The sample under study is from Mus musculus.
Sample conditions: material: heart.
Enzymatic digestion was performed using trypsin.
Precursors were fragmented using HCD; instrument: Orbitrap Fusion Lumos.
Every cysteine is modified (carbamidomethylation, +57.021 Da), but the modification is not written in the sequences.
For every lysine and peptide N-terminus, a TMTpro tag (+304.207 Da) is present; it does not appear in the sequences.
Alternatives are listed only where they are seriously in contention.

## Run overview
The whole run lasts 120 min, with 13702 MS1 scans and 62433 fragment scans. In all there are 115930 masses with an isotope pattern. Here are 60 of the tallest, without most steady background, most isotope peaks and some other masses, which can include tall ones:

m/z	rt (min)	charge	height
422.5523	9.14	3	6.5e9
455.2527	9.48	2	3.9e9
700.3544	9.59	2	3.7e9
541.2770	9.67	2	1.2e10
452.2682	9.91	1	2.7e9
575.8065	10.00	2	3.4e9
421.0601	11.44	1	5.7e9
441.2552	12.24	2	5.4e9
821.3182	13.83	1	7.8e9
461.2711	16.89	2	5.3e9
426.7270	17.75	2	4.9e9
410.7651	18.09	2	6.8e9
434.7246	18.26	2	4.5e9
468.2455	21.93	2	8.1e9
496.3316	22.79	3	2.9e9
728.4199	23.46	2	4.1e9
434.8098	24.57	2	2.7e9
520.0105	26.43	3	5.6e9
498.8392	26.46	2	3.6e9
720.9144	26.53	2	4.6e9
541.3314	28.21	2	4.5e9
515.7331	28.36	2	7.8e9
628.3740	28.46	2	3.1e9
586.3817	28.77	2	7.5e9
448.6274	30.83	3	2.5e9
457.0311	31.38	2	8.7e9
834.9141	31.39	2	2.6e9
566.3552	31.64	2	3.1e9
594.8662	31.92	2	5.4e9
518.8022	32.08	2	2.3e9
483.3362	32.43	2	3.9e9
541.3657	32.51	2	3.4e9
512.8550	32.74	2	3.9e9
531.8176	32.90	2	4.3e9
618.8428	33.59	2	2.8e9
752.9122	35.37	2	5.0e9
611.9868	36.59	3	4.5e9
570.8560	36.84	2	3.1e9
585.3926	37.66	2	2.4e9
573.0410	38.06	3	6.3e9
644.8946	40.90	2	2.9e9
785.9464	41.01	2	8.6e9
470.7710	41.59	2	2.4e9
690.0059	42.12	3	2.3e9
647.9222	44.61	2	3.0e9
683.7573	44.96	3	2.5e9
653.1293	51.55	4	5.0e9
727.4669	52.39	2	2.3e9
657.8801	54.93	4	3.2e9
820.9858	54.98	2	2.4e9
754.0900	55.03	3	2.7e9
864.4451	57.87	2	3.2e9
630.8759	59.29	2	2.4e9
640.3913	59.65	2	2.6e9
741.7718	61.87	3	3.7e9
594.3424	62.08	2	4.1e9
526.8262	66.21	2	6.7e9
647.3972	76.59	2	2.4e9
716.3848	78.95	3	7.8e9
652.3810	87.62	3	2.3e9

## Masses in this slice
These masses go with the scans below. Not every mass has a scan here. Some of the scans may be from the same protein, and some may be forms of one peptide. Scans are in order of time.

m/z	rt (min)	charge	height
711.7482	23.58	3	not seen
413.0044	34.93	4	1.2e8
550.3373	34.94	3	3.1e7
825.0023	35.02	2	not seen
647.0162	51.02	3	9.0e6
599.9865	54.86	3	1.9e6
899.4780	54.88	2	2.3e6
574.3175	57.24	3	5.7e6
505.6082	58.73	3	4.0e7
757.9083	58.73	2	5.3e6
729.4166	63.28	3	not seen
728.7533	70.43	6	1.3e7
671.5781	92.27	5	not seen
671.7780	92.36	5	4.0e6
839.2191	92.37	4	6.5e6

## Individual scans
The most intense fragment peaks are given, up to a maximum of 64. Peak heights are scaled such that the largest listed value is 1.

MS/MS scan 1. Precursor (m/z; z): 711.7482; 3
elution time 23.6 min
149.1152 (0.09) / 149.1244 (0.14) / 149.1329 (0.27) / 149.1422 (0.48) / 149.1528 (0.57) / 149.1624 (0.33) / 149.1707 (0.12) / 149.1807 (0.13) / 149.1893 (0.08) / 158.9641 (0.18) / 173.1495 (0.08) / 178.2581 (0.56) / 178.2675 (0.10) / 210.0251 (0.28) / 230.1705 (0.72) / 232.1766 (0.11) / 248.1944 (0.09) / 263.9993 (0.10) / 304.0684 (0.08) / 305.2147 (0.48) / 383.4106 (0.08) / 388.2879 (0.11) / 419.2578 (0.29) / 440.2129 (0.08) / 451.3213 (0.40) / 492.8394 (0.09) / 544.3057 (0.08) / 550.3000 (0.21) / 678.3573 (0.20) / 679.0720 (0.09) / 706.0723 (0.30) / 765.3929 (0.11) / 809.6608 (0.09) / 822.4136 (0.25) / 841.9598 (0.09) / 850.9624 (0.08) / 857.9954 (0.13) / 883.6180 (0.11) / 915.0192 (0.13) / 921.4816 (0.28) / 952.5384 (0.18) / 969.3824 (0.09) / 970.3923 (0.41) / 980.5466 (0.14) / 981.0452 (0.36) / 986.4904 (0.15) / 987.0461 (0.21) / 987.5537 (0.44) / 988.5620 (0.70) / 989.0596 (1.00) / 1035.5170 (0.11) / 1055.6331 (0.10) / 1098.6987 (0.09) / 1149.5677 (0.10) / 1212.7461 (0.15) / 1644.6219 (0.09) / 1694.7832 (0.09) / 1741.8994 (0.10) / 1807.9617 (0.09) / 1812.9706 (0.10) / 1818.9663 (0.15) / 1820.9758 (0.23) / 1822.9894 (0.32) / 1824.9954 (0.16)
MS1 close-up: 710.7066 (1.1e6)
Match: NMQSGVNNTKK
Match confidence: 0.99
Protein: NADH dehydrogenase [ubiquinone] iron-sulfur protein 4, mitochondrial (Ndufs4, Q9CXZ1)
Annotated peaks: [(305.2147, "cleaved tag"), (419.2578, "b1"), (451.3213, "y1"), (492.8394, "y3 2+"), (550.3000, "b2"), (678.3573, "b3"), (706.0723, "prec-NH3 3+"), (765.3929, "b4"), (822.4136, "b5"), (841.9598, "b10 2+"), (857.9954, "y10 2+"), (883.6180, "y2"), (921.4816, "b6"), (1035.5170, "b7"), (1098.6987, "y4"), (1149.5677, "b8"), (1212.7461, "y5")]

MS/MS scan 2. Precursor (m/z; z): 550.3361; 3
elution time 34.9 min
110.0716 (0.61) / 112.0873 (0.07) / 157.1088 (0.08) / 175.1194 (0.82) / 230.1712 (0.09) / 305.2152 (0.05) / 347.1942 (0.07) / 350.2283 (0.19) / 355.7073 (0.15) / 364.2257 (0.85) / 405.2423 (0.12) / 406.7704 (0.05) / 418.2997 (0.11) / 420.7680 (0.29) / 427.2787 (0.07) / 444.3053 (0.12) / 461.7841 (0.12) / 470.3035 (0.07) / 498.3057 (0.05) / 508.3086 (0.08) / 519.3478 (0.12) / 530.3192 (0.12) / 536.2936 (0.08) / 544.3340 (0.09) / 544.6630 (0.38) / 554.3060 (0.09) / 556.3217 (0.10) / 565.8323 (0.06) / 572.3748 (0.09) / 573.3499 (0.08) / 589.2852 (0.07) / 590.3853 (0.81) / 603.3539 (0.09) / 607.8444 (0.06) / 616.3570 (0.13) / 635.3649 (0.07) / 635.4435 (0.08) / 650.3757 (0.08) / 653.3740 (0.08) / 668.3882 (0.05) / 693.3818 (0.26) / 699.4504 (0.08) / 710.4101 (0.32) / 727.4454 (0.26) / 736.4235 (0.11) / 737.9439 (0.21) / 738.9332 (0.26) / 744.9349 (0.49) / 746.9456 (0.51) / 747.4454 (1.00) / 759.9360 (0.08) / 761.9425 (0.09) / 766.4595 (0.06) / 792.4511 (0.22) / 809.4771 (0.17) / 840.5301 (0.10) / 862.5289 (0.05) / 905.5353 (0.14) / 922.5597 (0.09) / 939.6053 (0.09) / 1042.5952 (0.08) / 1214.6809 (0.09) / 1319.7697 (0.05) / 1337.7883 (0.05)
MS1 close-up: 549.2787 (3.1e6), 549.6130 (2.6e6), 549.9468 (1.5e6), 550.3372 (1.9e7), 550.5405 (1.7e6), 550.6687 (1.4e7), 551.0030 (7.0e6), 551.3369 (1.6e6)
Match: ITAHLVHELRR
Match confidence: 0.99
Protein: 3-ketoacyl-CoA thiolase, mitochondrial (Acaa2, Q8BWT1)
Annotated peaks: [(110.0716, "imm H"), (112.0873, "imm R-NH3"), (157.1088, "y1-H2O"), (175.1194, "y1"), (305.2152, "cleaved tag"), (347.1942, "y5-NH3 2+"), (355.7073, "y5 2+"), (364.2257, "b4 2+"), (405.2423, "y6 2+"), (418.2997, "b1"), (420.7680, "b5 2+"), (427.2787, "y3-NH3"), (444.3053, "y3"), (461.7841, "y7 2+"), (470.3035, "b6 2+"), (519.3478, "b2"), (530.3192, "y8 2+"), (536.2936, "internal HELR"), (544.3340, "prec-H2O 3+"), (544.6630, "prec-NH3 3+"), (556.3217, "y4-NH3"), (565.8323, "y9 2+"), (572.3748, "b3-H2O"), (573.3499, "y4"), (590.3853, "b3"), (603.3539, "b8 2+"), (607.8444, "y10-NH3 2+"), (616.3570, "y10 2+"), (693.3818, "y5-NH3"), (699.4504, "a4"), (710.4101, "y5"), (727.4454, "b4"), (737.9439, "b10 2+"), (792.4511, "y6-NH3"), (809.4771, "y6"), (840.5301, "b5"), (905.5353, "y7-NH3"), (922.5597, "y7"), (939.6053, "b6"), (1042.5952, "y8-NH3"), (1214.6809, "y10-NH3")]

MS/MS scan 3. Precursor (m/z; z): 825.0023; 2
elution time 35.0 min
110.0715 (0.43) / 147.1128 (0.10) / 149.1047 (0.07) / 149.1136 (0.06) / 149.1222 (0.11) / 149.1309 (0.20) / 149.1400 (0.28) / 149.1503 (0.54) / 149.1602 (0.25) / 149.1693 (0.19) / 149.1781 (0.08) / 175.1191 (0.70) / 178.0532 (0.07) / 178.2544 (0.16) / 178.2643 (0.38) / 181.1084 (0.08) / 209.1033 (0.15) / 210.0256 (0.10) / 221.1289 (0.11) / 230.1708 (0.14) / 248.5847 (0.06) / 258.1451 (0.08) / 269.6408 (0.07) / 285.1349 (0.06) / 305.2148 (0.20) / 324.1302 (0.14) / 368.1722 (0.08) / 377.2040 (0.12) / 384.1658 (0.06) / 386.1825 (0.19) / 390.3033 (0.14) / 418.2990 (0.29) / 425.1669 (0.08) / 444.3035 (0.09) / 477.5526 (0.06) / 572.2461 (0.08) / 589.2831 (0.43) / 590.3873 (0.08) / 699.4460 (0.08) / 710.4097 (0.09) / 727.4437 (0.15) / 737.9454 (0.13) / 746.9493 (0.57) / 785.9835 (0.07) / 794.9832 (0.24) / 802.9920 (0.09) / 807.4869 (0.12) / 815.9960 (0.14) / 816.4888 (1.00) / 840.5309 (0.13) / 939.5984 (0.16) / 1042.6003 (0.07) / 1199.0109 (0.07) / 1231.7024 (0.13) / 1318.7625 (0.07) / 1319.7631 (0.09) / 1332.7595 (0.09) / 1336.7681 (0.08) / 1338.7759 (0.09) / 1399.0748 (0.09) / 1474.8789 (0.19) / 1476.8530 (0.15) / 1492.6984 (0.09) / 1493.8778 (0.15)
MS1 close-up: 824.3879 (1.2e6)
The same neutral mass as scan 2, at another charge and at about the same time. Shared peaks include scan 2's b3, b4, b5, b6, b10 2+, y1, y3 and y5.
Match: ITAHLVHELRR
Match confidence: 0.99
Protein: 3-ketoacyl-CoA thiolase, mitochondrial (Acaa2, Q8BWT1)
Annotated peaks: [(110.0715, "imm H"), (175.1191, "y1"), (305.2148, "cleaved tag"), (390.3033, "a1"), (418.2990, "b1"), (444.3035, "y3"), (590.3873, "b3"), (699.4460, "a4"), (710.4097, "y5"), (727.4437, "b4"), (737.9454, "b10 2+"), (815.9960, "prec-H2O 2+"), (816.4888, "prec-NH3 2+"), (840.5309, "b5"), (939.5984, "b6"), (1042.6003, "y8-NH3"), (1231.7024, "y10"), (1318.7625, "b9"), (1319.7631, "b9 iso1"), (1474.8789, "b10")]

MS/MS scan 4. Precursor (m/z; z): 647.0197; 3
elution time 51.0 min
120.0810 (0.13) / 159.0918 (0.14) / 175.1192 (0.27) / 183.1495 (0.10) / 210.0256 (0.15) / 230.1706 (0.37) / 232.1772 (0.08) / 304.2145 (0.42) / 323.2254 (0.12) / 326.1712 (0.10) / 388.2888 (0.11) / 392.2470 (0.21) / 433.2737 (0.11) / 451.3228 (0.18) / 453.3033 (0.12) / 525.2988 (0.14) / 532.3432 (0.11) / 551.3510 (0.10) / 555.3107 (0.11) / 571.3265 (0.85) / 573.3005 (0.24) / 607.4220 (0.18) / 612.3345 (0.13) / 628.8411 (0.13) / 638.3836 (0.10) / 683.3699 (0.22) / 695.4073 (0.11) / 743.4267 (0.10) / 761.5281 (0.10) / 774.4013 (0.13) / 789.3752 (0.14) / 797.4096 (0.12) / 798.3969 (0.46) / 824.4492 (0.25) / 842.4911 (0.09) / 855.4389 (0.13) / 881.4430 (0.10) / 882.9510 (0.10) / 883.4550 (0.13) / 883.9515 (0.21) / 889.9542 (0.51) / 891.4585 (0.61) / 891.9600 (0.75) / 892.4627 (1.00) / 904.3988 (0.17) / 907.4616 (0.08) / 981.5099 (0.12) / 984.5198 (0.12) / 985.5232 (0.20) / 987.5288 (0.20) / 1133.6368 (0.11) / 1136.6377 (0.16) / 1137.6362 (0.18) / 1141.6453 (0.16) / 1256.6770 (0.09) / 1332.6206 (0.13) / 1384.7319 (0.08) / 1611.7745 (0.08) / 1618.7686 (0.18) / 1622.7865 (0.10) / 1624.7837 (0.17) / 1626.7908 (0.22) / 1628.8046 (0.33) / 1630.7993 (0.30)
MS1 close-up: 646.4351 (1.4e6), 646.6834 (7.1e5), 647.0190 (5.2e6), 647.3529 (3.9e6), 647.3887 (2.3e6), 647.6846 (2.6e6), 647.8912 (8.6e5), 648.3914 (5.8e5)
Match: SYGAN[+0.9840]FSWNKR
Match confidence: 0.98
Protein: NADH dehydrogenase [ubiquinone] iron-sulfur protein 4, mitochondrial (Ndufs4, Q9CXZ1)
Annotated peaks: [(120.0810, "imm F"), (159.0918, "imm W"), (175.1192, "y1"), (304.2145, "y2 2+"), (392.2470, "b1"), (555.3107, "b2"), (571.3265, "y6 2+"), (607.4220, "y2"), (612.3345, "b3"), (628.8411, "y7 2+"), (683.3699, "b4"), (774.4013, "y10 2+"), (798.3969, "b5"), (1141.6453, "y6"), (1256.6770, "y7"), (1332.6206, "b9"), (1384.7319, "y9")]

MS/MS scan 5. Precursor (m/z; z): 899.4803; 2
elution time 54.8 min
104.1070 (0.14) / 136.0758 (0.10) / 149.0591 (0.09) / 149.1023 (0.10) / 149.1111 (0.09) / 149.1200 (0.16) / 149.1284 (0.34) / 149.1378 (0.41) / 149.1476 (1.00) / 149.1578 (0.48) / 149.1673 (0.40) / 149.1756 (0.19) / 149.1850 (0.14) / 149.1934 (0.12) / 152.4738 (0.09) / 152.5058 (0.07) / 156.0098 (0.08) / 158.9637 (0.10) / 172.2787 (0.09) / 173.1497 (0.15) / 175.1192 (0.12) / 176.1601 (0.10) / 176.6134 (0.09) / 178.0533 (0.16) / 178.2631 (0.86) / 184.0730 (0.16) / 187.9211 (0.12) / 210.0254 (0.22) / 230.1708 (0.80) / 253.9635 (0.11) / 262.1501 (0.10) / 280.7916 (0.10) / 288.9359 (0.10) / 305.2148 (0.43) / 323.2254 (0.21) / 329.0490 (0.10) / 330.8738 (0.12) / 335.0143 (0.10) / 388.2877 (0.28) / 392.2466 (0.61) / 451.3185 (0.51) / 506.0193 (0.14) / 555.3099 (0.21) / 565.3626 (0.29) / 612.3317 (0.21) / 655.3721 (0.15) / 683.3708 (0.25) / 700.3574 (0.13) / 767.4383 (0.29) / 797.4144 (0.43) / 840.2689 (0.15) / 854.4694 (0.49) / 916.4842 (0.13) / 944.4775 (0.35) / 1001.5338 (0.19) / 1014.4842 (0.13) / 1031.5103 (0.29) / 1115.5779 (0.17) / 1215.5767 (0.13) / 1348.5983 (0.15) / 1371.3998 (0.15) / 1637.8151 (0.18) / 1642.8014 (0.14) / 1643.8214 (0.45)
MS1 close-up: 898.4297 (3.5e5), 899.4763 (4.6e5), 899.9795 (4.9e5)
Compared with scan 4, this peptide measures about 141.09 Da lighter. The peaks in common include that scan's b1, b2, b3 and b4. Shifted by that mass: that scan's y7 to 1115.5779 (y6 here).
Match: SYGANFSW[+15.9949]NK
Match confidence: 0.90
Protein: NADH dehydrogenase [ubiquinone] iron-sulfur protein 4, mitochondrial (Ndufs4, Q9CXZ1)
Annotated peaks: [(136.0758, "imm Y"), (305.2148, "cleaved tag"), (392.2466, "b1"), (451.3185, "y1"), (555.3099, "b2"), (565.3626, "y2"), (612.3317, "b3"), (655.3721, "a4"), (683.3708, "b4"), (767.4383, "y3"), (797.4144, "b5"), (854.4694, "y4"), (916.4842, "a6"), (944.4775, "b6"), (1001.5338, "y5"), (1014.4842, "b7-NH3"), (1031.5103, "b7"), (1115.5779, "y6"), (1215.5767, "b8-H2O")]

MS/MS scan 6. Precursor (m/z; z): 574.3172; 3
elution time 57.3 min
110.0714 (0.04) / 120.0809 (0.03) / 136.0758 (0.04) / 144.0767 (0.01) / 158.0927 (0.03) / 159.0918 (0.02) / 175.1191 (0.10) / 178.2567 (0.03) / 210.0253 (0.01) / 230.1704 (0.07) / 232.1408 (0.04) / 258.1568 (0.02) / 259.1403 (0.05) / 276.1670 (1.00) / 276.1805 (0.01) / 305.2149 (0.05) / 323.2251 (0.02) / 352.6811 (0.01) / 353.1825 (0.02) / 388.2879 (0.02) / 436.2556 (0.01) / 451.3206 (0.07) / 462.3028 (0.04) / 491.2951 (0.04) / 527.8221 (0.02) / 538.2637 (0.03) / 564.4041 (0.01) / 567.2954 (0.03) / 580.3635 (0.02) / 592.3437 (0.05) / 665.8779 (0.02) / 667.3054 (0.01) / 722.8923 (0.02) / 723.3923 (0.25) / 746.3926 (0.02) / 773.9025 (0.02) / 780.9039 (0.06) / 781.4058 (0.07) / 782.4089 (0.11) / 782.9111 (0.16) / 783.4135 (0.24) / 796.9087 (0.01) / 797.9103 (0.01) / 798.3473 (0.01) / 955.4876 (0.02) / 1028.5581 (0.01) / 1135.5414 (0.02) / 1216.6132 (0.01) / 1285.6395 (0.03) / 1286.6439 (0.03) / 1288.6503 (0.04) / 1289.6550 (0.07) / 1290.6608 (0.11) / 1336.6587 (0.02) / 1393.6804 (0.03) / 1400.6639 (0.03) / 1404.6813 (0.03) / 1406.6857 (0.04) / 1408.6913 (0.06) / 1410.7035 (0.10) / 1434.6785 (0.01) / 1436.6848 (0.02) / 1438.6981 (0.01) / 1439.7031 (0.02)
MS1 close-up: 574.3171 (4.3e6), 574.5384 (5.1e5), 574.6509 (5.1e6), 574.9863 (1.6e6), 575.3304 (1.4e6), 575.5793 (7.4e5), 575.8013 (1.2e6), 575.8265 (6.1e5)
Match: WKMEFDTR
Match confidence: 0.99
Protein: NADH dehydrogenase [ubiquinone] iron-sulfur protein 4, mitochondrial (Ndufs4, Q9CXZ1)
Annotated peaks: [(120.0809, "imm F"), (158.0927, "y1-NH3"), (159.0918, "imm W"), (175.1191, "y1"), (258.1568, "y2-H2O"), (259.1403, "y2-NH3"), (276.1670, "y2"), (305.2149, "cleaved tag"), (462.3028, "b2 2+"), (491.2951, "b1"), (527.8221, "b3 2+"), (538.2637, "y4"), (592.3437, "b4 2+"), (665.8779, "b5 2+"), (667.3054, "y5"), (723.3923, "b6 2+"), (798.3473, "y6")]

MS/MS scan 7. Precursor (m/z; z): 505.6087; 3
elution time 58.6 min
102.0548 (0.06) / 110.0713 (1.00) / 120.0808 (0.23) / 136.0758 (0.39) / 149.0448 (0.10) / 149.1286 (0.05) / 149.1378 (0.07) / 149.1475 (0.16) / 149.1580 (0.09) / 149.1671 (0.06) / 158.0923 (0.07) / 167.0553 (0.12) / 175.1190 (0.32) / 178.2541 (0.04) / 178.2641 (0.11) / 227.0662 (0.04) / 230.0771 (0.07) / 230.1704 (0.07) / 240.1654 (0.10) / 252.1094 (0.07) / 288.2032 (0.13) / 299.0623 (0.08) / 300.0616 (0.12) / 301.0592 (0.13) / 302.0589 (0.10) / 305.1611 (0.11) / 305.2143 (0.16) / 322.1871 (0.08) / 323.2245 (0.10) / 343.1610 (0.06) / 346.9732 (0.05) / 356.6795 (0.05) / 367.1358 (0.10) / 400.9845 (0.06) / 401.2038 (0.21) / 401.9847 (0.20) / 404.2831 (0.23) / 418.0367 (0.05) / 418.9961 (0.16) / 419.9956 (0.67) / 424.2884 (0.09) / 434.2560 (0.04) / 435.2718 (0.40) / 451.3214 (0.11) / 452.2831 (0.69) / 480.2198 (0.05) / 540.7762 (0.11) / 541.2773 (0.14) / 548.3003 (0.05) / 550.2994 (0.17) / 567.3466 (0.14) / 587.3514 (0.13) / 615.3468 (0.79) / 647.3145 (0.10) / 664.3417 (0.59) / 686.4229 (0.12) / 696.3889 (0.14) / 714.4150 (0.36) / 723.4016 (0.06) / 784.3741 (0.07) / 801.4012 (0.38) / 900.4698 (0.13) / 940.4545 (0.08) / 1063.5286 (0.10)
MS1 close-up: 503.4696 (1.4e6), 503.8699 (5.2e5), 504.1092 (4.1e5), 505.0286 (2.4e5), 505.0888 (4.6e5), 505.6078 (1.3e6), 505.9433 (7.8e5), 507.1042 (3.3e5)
Match: FYVHNDIFR
Match confidence: 0.99
Protein: Ras GTPase-activating protein-binding protein 1 (G3bp1, P97855)
Annotated peaks: [(110.0713, "imm H"), (120.0808, "imm F"), (136.0758, "imm Y"), (158.0923, "y1-NH3"), (175.1190, "y1"), (230.0771, "internal ND"), (252.1094, "internal HN"), (305.1611, "y2-NH3"), (305.2143, "cleaved tag"), (322.1871, "y2"), (343.1610, "internal NDI"), (367.1358, "internal HND"), (401.2038, "y6 2+"), (424.2884, "a1"), (435.2718, "y3"), (452.2831, "b1"), (480.2198, "internal HNDI"), (540.7762, "b6 2+"), (550.2994, "y4"), (587.3514, "a2"), (615.3468, "b2"), (647.3145, "y5-NH3"), (664.3417, "y5"), (686.4229, "a3"), (714.4150, "b3"), (784.3741, "y6-NH3"), (801.4012, "y6"), (900.4698, "y7"), (1063.5286, "y8")]

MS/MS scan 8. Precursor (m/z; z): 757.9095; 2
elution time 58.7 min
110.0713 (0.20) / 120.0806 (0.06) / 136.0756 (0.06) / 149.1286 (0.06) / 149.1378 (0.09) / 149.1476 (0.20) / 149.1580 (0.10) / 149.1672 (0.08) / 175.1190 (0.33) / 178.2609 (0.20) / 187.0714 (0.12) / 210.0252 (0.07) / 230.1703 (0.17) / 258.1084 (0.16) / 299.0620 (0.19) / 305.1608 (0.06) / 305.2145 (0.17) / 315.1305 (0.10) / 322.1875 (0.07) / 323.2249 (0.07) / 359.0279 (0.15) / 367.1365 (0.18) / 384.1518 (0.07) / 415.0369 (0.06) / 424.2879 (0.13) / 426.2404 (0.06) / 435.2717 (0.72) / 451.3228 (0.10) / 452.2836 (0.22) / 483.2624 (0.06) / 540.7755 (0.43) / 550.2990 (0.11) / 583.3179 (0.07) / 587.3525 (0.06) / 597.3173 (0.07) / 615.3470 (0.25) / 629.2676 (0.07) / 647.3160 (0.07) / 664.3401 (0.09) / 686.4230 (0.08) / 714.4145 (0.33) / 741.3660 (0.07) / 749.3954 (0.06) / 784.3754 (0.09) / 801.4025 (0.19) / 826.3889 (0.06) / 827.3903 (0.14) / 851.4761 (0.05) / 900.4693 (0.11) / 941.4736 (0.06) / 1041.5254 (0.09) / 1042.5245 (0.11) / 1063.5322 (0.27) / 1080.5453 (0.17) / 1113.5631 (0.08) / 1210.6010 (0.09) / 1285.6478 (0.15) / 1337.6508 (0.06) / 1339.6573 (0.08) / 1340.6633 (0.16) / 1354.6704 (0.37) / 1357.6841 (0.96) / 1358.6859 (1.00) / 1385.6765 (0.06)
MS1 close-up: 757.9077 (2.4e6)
Same neutral mass as scan 7, at another charge and at about the same time. The peaks in common include that scan's y1, y2, y3, y4, y5, y6, y7 and y8.
Match: FYVHNDIFR
Match confidence: 0.99
Protein: Ras GTPase-activating protein-binding protein 1 (G3bp1, P97855)
Annotated peaks: [(110.0713, "imm H"), (120.0806, "imm F"), (136.0756, "imm Y"), (175.1190, "y1"), (305.1608, "y2-NH3"), (305.2145, "cleaved tag"), (322.1875, "y2"), (367.1365, "internal HND"), (424.2879, "a1"), (426.2404, "b4 2+"), (435.2717, "y3"), (452.2836, "b1"), (483.2624, "b5 2+"), (540.7755, "b6 2+"), (550.2990, "y4"), (587.3525, "a2"), (597.3173, "b7 2+"), (615.3470, "b2"), (647.3160, "y5-NH3"), (664.3401, "y5"), (686.4230, "a3"), (714.4145, "b3"), (749.3954, "prec-NH3 2+"), (784.3754, "y6-NH3"), (801.4025, "y6"), (851.4761, "b4"), (900.4693, "y7"), (1063.5322, "y8"), (1080.5453, "b6")]

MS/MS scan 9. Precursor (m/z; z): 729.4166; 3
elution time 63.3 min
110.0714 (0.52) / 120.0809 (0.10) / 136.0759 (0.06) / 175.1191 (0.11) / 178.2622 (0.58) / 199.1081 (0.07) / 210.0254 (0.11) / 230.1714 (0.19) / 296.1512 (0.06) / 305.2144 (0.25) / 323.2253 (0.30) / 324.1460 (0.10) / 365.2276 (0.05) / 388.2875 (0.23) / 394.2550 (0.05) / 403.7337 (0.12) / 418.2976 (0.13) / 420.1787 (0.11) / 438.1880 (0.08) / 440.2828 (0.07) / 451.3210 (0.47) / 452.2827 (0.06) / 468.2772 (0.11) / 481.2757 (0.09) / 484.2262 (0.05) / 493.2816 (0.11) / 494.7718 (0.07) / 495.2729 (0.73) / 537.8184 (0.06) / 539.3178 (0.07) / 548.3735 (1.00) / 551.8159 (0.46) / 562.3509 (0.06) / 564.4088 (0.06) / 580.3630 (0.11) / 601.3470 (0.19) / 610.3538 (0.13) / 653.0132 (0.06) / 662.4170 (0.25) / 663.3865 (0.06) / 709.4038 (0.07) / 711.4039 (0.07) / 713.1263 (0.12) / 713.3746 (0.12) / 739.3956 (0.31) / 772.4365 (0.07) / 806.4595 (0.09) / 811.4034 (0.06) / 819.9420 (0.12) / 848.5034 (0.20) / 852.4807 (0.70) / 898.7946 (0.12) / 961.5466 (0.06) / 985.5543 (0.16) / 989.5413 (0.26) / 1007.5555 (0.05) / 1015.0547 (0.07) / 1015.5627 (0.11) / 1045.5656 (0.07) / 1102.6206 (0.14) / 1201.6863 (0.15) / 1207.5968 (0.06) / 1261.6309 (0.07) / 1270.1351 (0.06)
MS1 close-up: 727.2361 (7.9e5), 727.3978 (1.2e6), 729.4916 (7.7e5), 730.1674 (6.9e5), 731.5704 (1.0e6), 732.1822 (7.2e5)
Match: YAAELHLVHWNPK
Match confidence: 0.99
Protein: Carbonic anhydrase 3 (Ca3, P16015)
Annotated peaks: [(110.0714, "imm H"), (136.0759, "imm Y"), (296.1512, "internal HW-CO"), (305.2144, "cleaved tag"), (324.1460, "internal HW"), (438.1880, "internal HWN"), (440.2828, "a1"), (451.3210, "y1"), (468.2772, "b1"), (493.2816, "y5 2+"), (495.2729, "b6 2+"), (539.3178, "b2"), (548.3735, "y2"), (551.8159, "b7 2+"), (601.3470, "b8 2+"), (610.3538, "b3"), (662.4170, "y3"), (711.4039, "a4"), (739.3956, "b4"), (819.9420, "b11 2+"), (848.5034, "y4"), (852.4807, "b5"), (961.5466, "a6"), (985.5543, "y5"), (989.5413, "b6"), (1102.6206, "b7"), (1201.6863, "b8")]

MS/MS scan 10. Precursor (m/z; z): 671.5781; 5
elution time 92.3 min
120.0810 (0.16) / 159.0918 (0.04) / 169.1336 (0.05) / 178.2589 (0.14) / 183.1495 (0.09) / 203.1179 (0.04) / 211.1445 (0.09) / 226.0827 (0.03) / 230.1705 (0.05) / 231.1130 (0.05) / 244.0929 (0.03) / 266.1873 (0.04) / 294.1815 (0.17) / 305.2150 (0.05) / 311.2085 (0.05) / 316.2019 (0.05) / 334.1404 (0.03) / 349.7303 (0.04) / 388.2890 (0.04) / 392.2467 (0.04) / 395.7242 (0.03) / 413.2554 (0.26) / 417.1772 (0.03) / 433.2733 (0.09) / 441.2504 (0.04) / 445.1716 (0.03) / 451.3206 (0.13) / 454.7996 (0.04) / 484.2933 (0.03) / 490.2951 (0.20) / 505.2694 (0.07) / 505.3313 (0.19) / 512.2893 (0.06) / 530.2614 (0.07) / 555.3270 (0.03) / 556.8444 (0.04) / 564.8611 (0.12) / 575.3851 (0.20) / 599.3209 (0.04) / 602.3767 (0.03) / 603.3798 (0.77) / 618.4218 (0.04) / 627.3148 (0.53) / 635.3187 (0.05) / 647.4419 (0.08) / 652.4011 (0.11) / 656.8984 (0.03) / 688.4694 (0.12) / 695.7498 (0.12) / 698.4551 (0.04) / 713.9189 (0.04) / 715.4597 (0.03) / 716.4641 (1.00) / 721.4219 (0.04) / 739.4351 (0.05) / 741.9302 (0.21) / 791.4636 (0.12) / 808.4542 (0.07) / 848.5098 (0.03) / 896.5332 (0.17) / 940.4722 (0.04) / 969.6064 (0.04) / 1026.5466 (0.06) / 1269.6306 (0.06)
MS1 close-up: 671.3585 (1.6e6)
Match: SLFSSAENEPPVPLVGNWRPPQPVK
Match confidence: 0.99
Protein: Carbonic anhydrase 3 (Ca3, P16015)
Annotated peaks: [(120.0810, "imm F"), (159.0918, "imm W"), (294.1815, "internal PPV"), (305.2150, "cleaved tag"), (392.2467, "b1"), (451.3206, "y1"), (505.3313, "b2"), (647.4419, "y3"), (652.4011, "b3"), (695.7498, "y16 3+"), (721.4219, "b4-H2O"), (739.4351, "b4"), (741.9302, "y10 2+"), (791.4636, "y11 2+"), (808.4542, "b5-H2O"), (896.5332, "y13 2+"), (969.6064, "y6"), (1026.5466, "b7"), (1269.6306, "b9")]

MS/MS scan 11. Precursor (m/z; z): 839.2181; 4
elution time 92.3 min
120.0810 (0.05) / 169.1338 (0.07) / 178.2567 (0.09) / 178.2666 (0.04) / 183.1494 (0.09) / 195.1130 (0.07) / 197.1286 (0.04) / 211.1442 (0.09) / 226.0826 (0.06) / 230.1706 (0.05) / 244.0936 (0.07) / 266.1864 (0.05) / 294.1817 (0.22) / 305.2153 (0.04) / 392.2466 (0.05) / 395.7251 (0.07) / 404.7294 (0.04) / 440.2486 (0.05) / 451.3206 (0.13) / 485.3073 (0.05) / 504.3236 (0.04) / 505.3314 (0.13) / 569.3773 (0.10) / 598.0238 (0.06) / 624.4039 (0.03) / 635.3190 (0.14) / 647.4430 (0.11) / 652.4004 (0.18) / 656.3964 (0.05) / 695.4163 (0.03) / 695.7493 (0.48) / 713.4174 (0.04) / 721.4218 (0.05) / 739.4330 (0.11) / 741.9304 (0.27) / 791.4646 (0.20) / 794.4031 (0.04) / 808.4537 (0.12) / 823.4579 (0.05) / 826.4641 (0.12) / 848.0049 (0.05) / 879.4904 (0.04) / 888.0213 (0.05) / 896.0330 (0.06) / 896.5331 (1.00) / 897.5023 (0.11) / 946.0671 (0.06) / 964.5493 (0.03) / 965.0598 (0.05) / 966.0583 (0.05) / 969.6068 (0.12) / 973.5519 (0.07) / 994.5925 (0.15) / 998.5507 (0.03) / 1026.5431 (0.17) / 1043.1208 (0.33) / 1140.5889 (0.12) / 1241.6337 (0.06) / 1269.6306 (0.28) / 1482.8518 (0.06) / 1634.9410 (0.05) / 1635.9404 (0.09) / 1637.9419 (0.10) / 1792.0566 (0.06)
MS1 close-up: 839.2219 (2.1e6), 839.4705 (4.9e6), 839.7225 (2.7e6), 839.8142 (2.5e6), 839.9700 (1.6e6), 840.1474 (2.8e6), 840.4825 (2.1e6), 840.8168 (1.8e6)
Same neutral mass as scan 10, at another charge and at about the same time. The peaks in common include scan 10's b9, y1, y3, y6, y10 2+, y11 2+, y13 2+ and y16 3+.
Match: SLFSSAENEPPVPLVGNWRPPQPVK
Match confidence: 0.99
Protein: Carbonic anhydrase 3 (Ca3, P16015)
Annotated peaks: [(120.0810, "imm F"), (169.1338, "internal PV-CO"), (183.1494, "internal PL-CO"), (195.1130, "internal PP"), (197.1286, "internal PV"), (211.1442, "internal PL"), (226.0826, "internal EN-H2O"), (244.0936, "internal EN"), (294.1817, "internal PPV"), (305.2153, "cleaved tag"), (392.2466, "b1"), (451.3206, "y1"), (485.3073, "y6 2+"), (505.3314, "b2"), (598.0238, "y13 3+"), (624.4039, "a3"), (647.4430, "y3"), (652.4004, "b3"), (656.3964, "y8 2+"), (695.7493, "y16 3+"), (713.4174, "y9 2+"), (721.4218, "b4-H2O"), (739.4330, "b4"), (741.9304, "y10 2+"), (791.4646, "y11 2+"), (808.4537, "b5-H2O"), (826.4641, "b5"), (848.0049, "y12 2+"), (879.4904, "b6-H2O"), (888.0213, "y13-NH3 2+"), (896.5331, "y13 2+"), (897.5023, "b6"), (946.0671, "y14 2+"), (969.6068, "y6"), (994.5925, "y15 2+"), (998.5507, "a7"), (1026.5431, "b7"), (1043.1208, "y16 2+"), (1140.5889, "b8"), (1241.6337, "a9"), (1269.6306, "b9"), (1482.8518, "y10"), (1792.0566, "y13")]

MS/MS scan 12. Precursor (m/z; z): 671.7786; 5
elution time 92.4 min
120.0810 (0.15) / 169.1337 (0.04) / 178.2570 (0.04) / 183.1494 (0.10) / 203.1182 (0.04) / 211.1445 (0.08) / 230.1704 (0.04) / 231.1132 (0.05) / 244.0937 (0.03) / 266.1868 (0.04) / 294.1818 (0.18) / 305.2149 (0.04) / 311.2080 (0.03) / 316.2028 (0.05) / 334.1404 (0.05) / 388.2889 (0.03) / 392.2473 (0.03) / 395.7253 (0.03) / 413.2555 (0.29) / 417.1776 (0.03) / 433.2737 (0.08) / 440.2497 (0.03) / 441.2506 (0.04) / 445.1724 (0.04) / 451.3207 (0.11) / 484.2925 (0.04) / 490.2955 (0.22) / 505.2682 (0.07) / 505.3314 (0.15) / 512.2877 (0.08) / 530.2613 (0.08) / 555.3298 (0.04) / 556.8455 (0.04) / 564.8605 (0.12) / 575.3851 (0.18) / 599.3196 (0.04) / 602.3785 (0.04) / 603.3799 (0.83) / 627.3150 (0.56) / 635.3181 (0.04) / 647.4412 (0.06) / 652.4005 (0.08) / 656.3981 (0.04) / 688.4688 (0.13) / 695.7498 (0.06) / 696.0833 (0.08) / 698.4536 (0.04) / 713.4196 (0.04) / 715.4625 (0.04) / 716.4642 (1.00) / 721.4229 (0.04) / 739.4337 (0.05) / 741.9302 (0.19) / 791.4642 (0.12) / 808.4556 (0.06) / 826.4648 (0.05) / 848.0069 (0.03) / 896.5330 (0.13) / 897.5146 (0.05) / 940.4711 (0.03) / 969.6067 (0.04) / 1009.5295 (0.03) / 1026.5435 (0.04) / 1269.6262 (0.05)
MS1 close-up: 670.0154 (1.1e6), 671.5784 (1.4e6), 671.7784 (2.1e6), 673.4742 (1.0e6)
Match: SLFSSAENEPPVPLVGNWRPPQPVK isolated at M+1
Match confidence: 0.99
Protein: Carbonic anhydrase 3 (Ca3, P16015)
Annotated peaks: [(120.0810, "imm F"), (294.1818, "internal PPV"), (305.2149, "cleaved tag"), (392.2473, "b1"), (451.3207, "y1"), (505.3314, "b2"), (647.4412, "y3"), (652.4005, "b3"), (656.3981, "y8 2+"), (695.7498, "y16 3+"), (696.0833, "y16 3+ iso1"), (713.4196, "y9 2+"), (721.4229, "b4-H2O"), (739.4337, "b4"), (741.9302, "y10 2+"), (791.4642, "y11 2+"), (808.4556, "b5-H2O"), (826.4648, "b5"), (848.0069, "y12 2+"), (896.5330, "y13 2+"), (969.6067, "y6"), (1026.5435, "b7"), (1269.6262, "b9")]

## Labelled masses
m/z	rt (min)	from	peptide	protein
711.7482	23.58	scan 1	NMQSGVNNTKK	Ndufs4
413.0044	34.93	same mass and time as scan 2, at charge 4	ITAHLVHELRR	Acaa2
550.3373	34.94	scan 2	ITAHLVHELRR	Acaa2
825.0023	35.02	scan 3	ITAHLVHELRR	Acaa2
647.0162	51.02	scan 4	SYGAN[+0.9840]FSWNKR	Ndufs4
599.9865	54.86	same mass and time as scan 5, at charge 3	SYGANFSW[+15.9949]NK	Ndufs4
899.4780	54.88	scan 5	SYGANFSW[+15.9949]NK	Ndufs4
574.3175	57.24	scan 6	WKMEFDTR	Ndufs4
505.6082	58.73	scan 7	FYVHNDIFR	G3bp1
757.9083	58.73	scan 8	FYVHNDIFR	G3bp1
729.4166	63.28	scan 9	YAAELHLVHWNPK	Ca3
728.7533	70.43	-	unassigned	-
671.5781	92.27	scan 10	SLFSSAENEPPVPLVGNWRPPQPVK	Ca3
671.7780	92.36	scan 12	SLFSSAENEPPVPLVGNWRPPQPVK isolated at M+1	Ca3
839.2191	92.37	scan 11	SLFSSAENEPPVPLVGNWRPPQPVK	Ca3

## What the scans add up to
- Scans 1, 4, 5 and 6: 4 peptides of NADH dehydrogenase [ubiquinone] iron-sulfur protein 4, mitochondrial (Ndufs4, Q9CXZ1). These scans cover residues 86-104 and 159-169 of its 175 residues.
- Scans 9, 10, 11 and 12: 2 peptides of Carbonic anhydrase 3 (Ca3, P16015). These scans cover residues 114-126 and 227-251 of its 260 residues.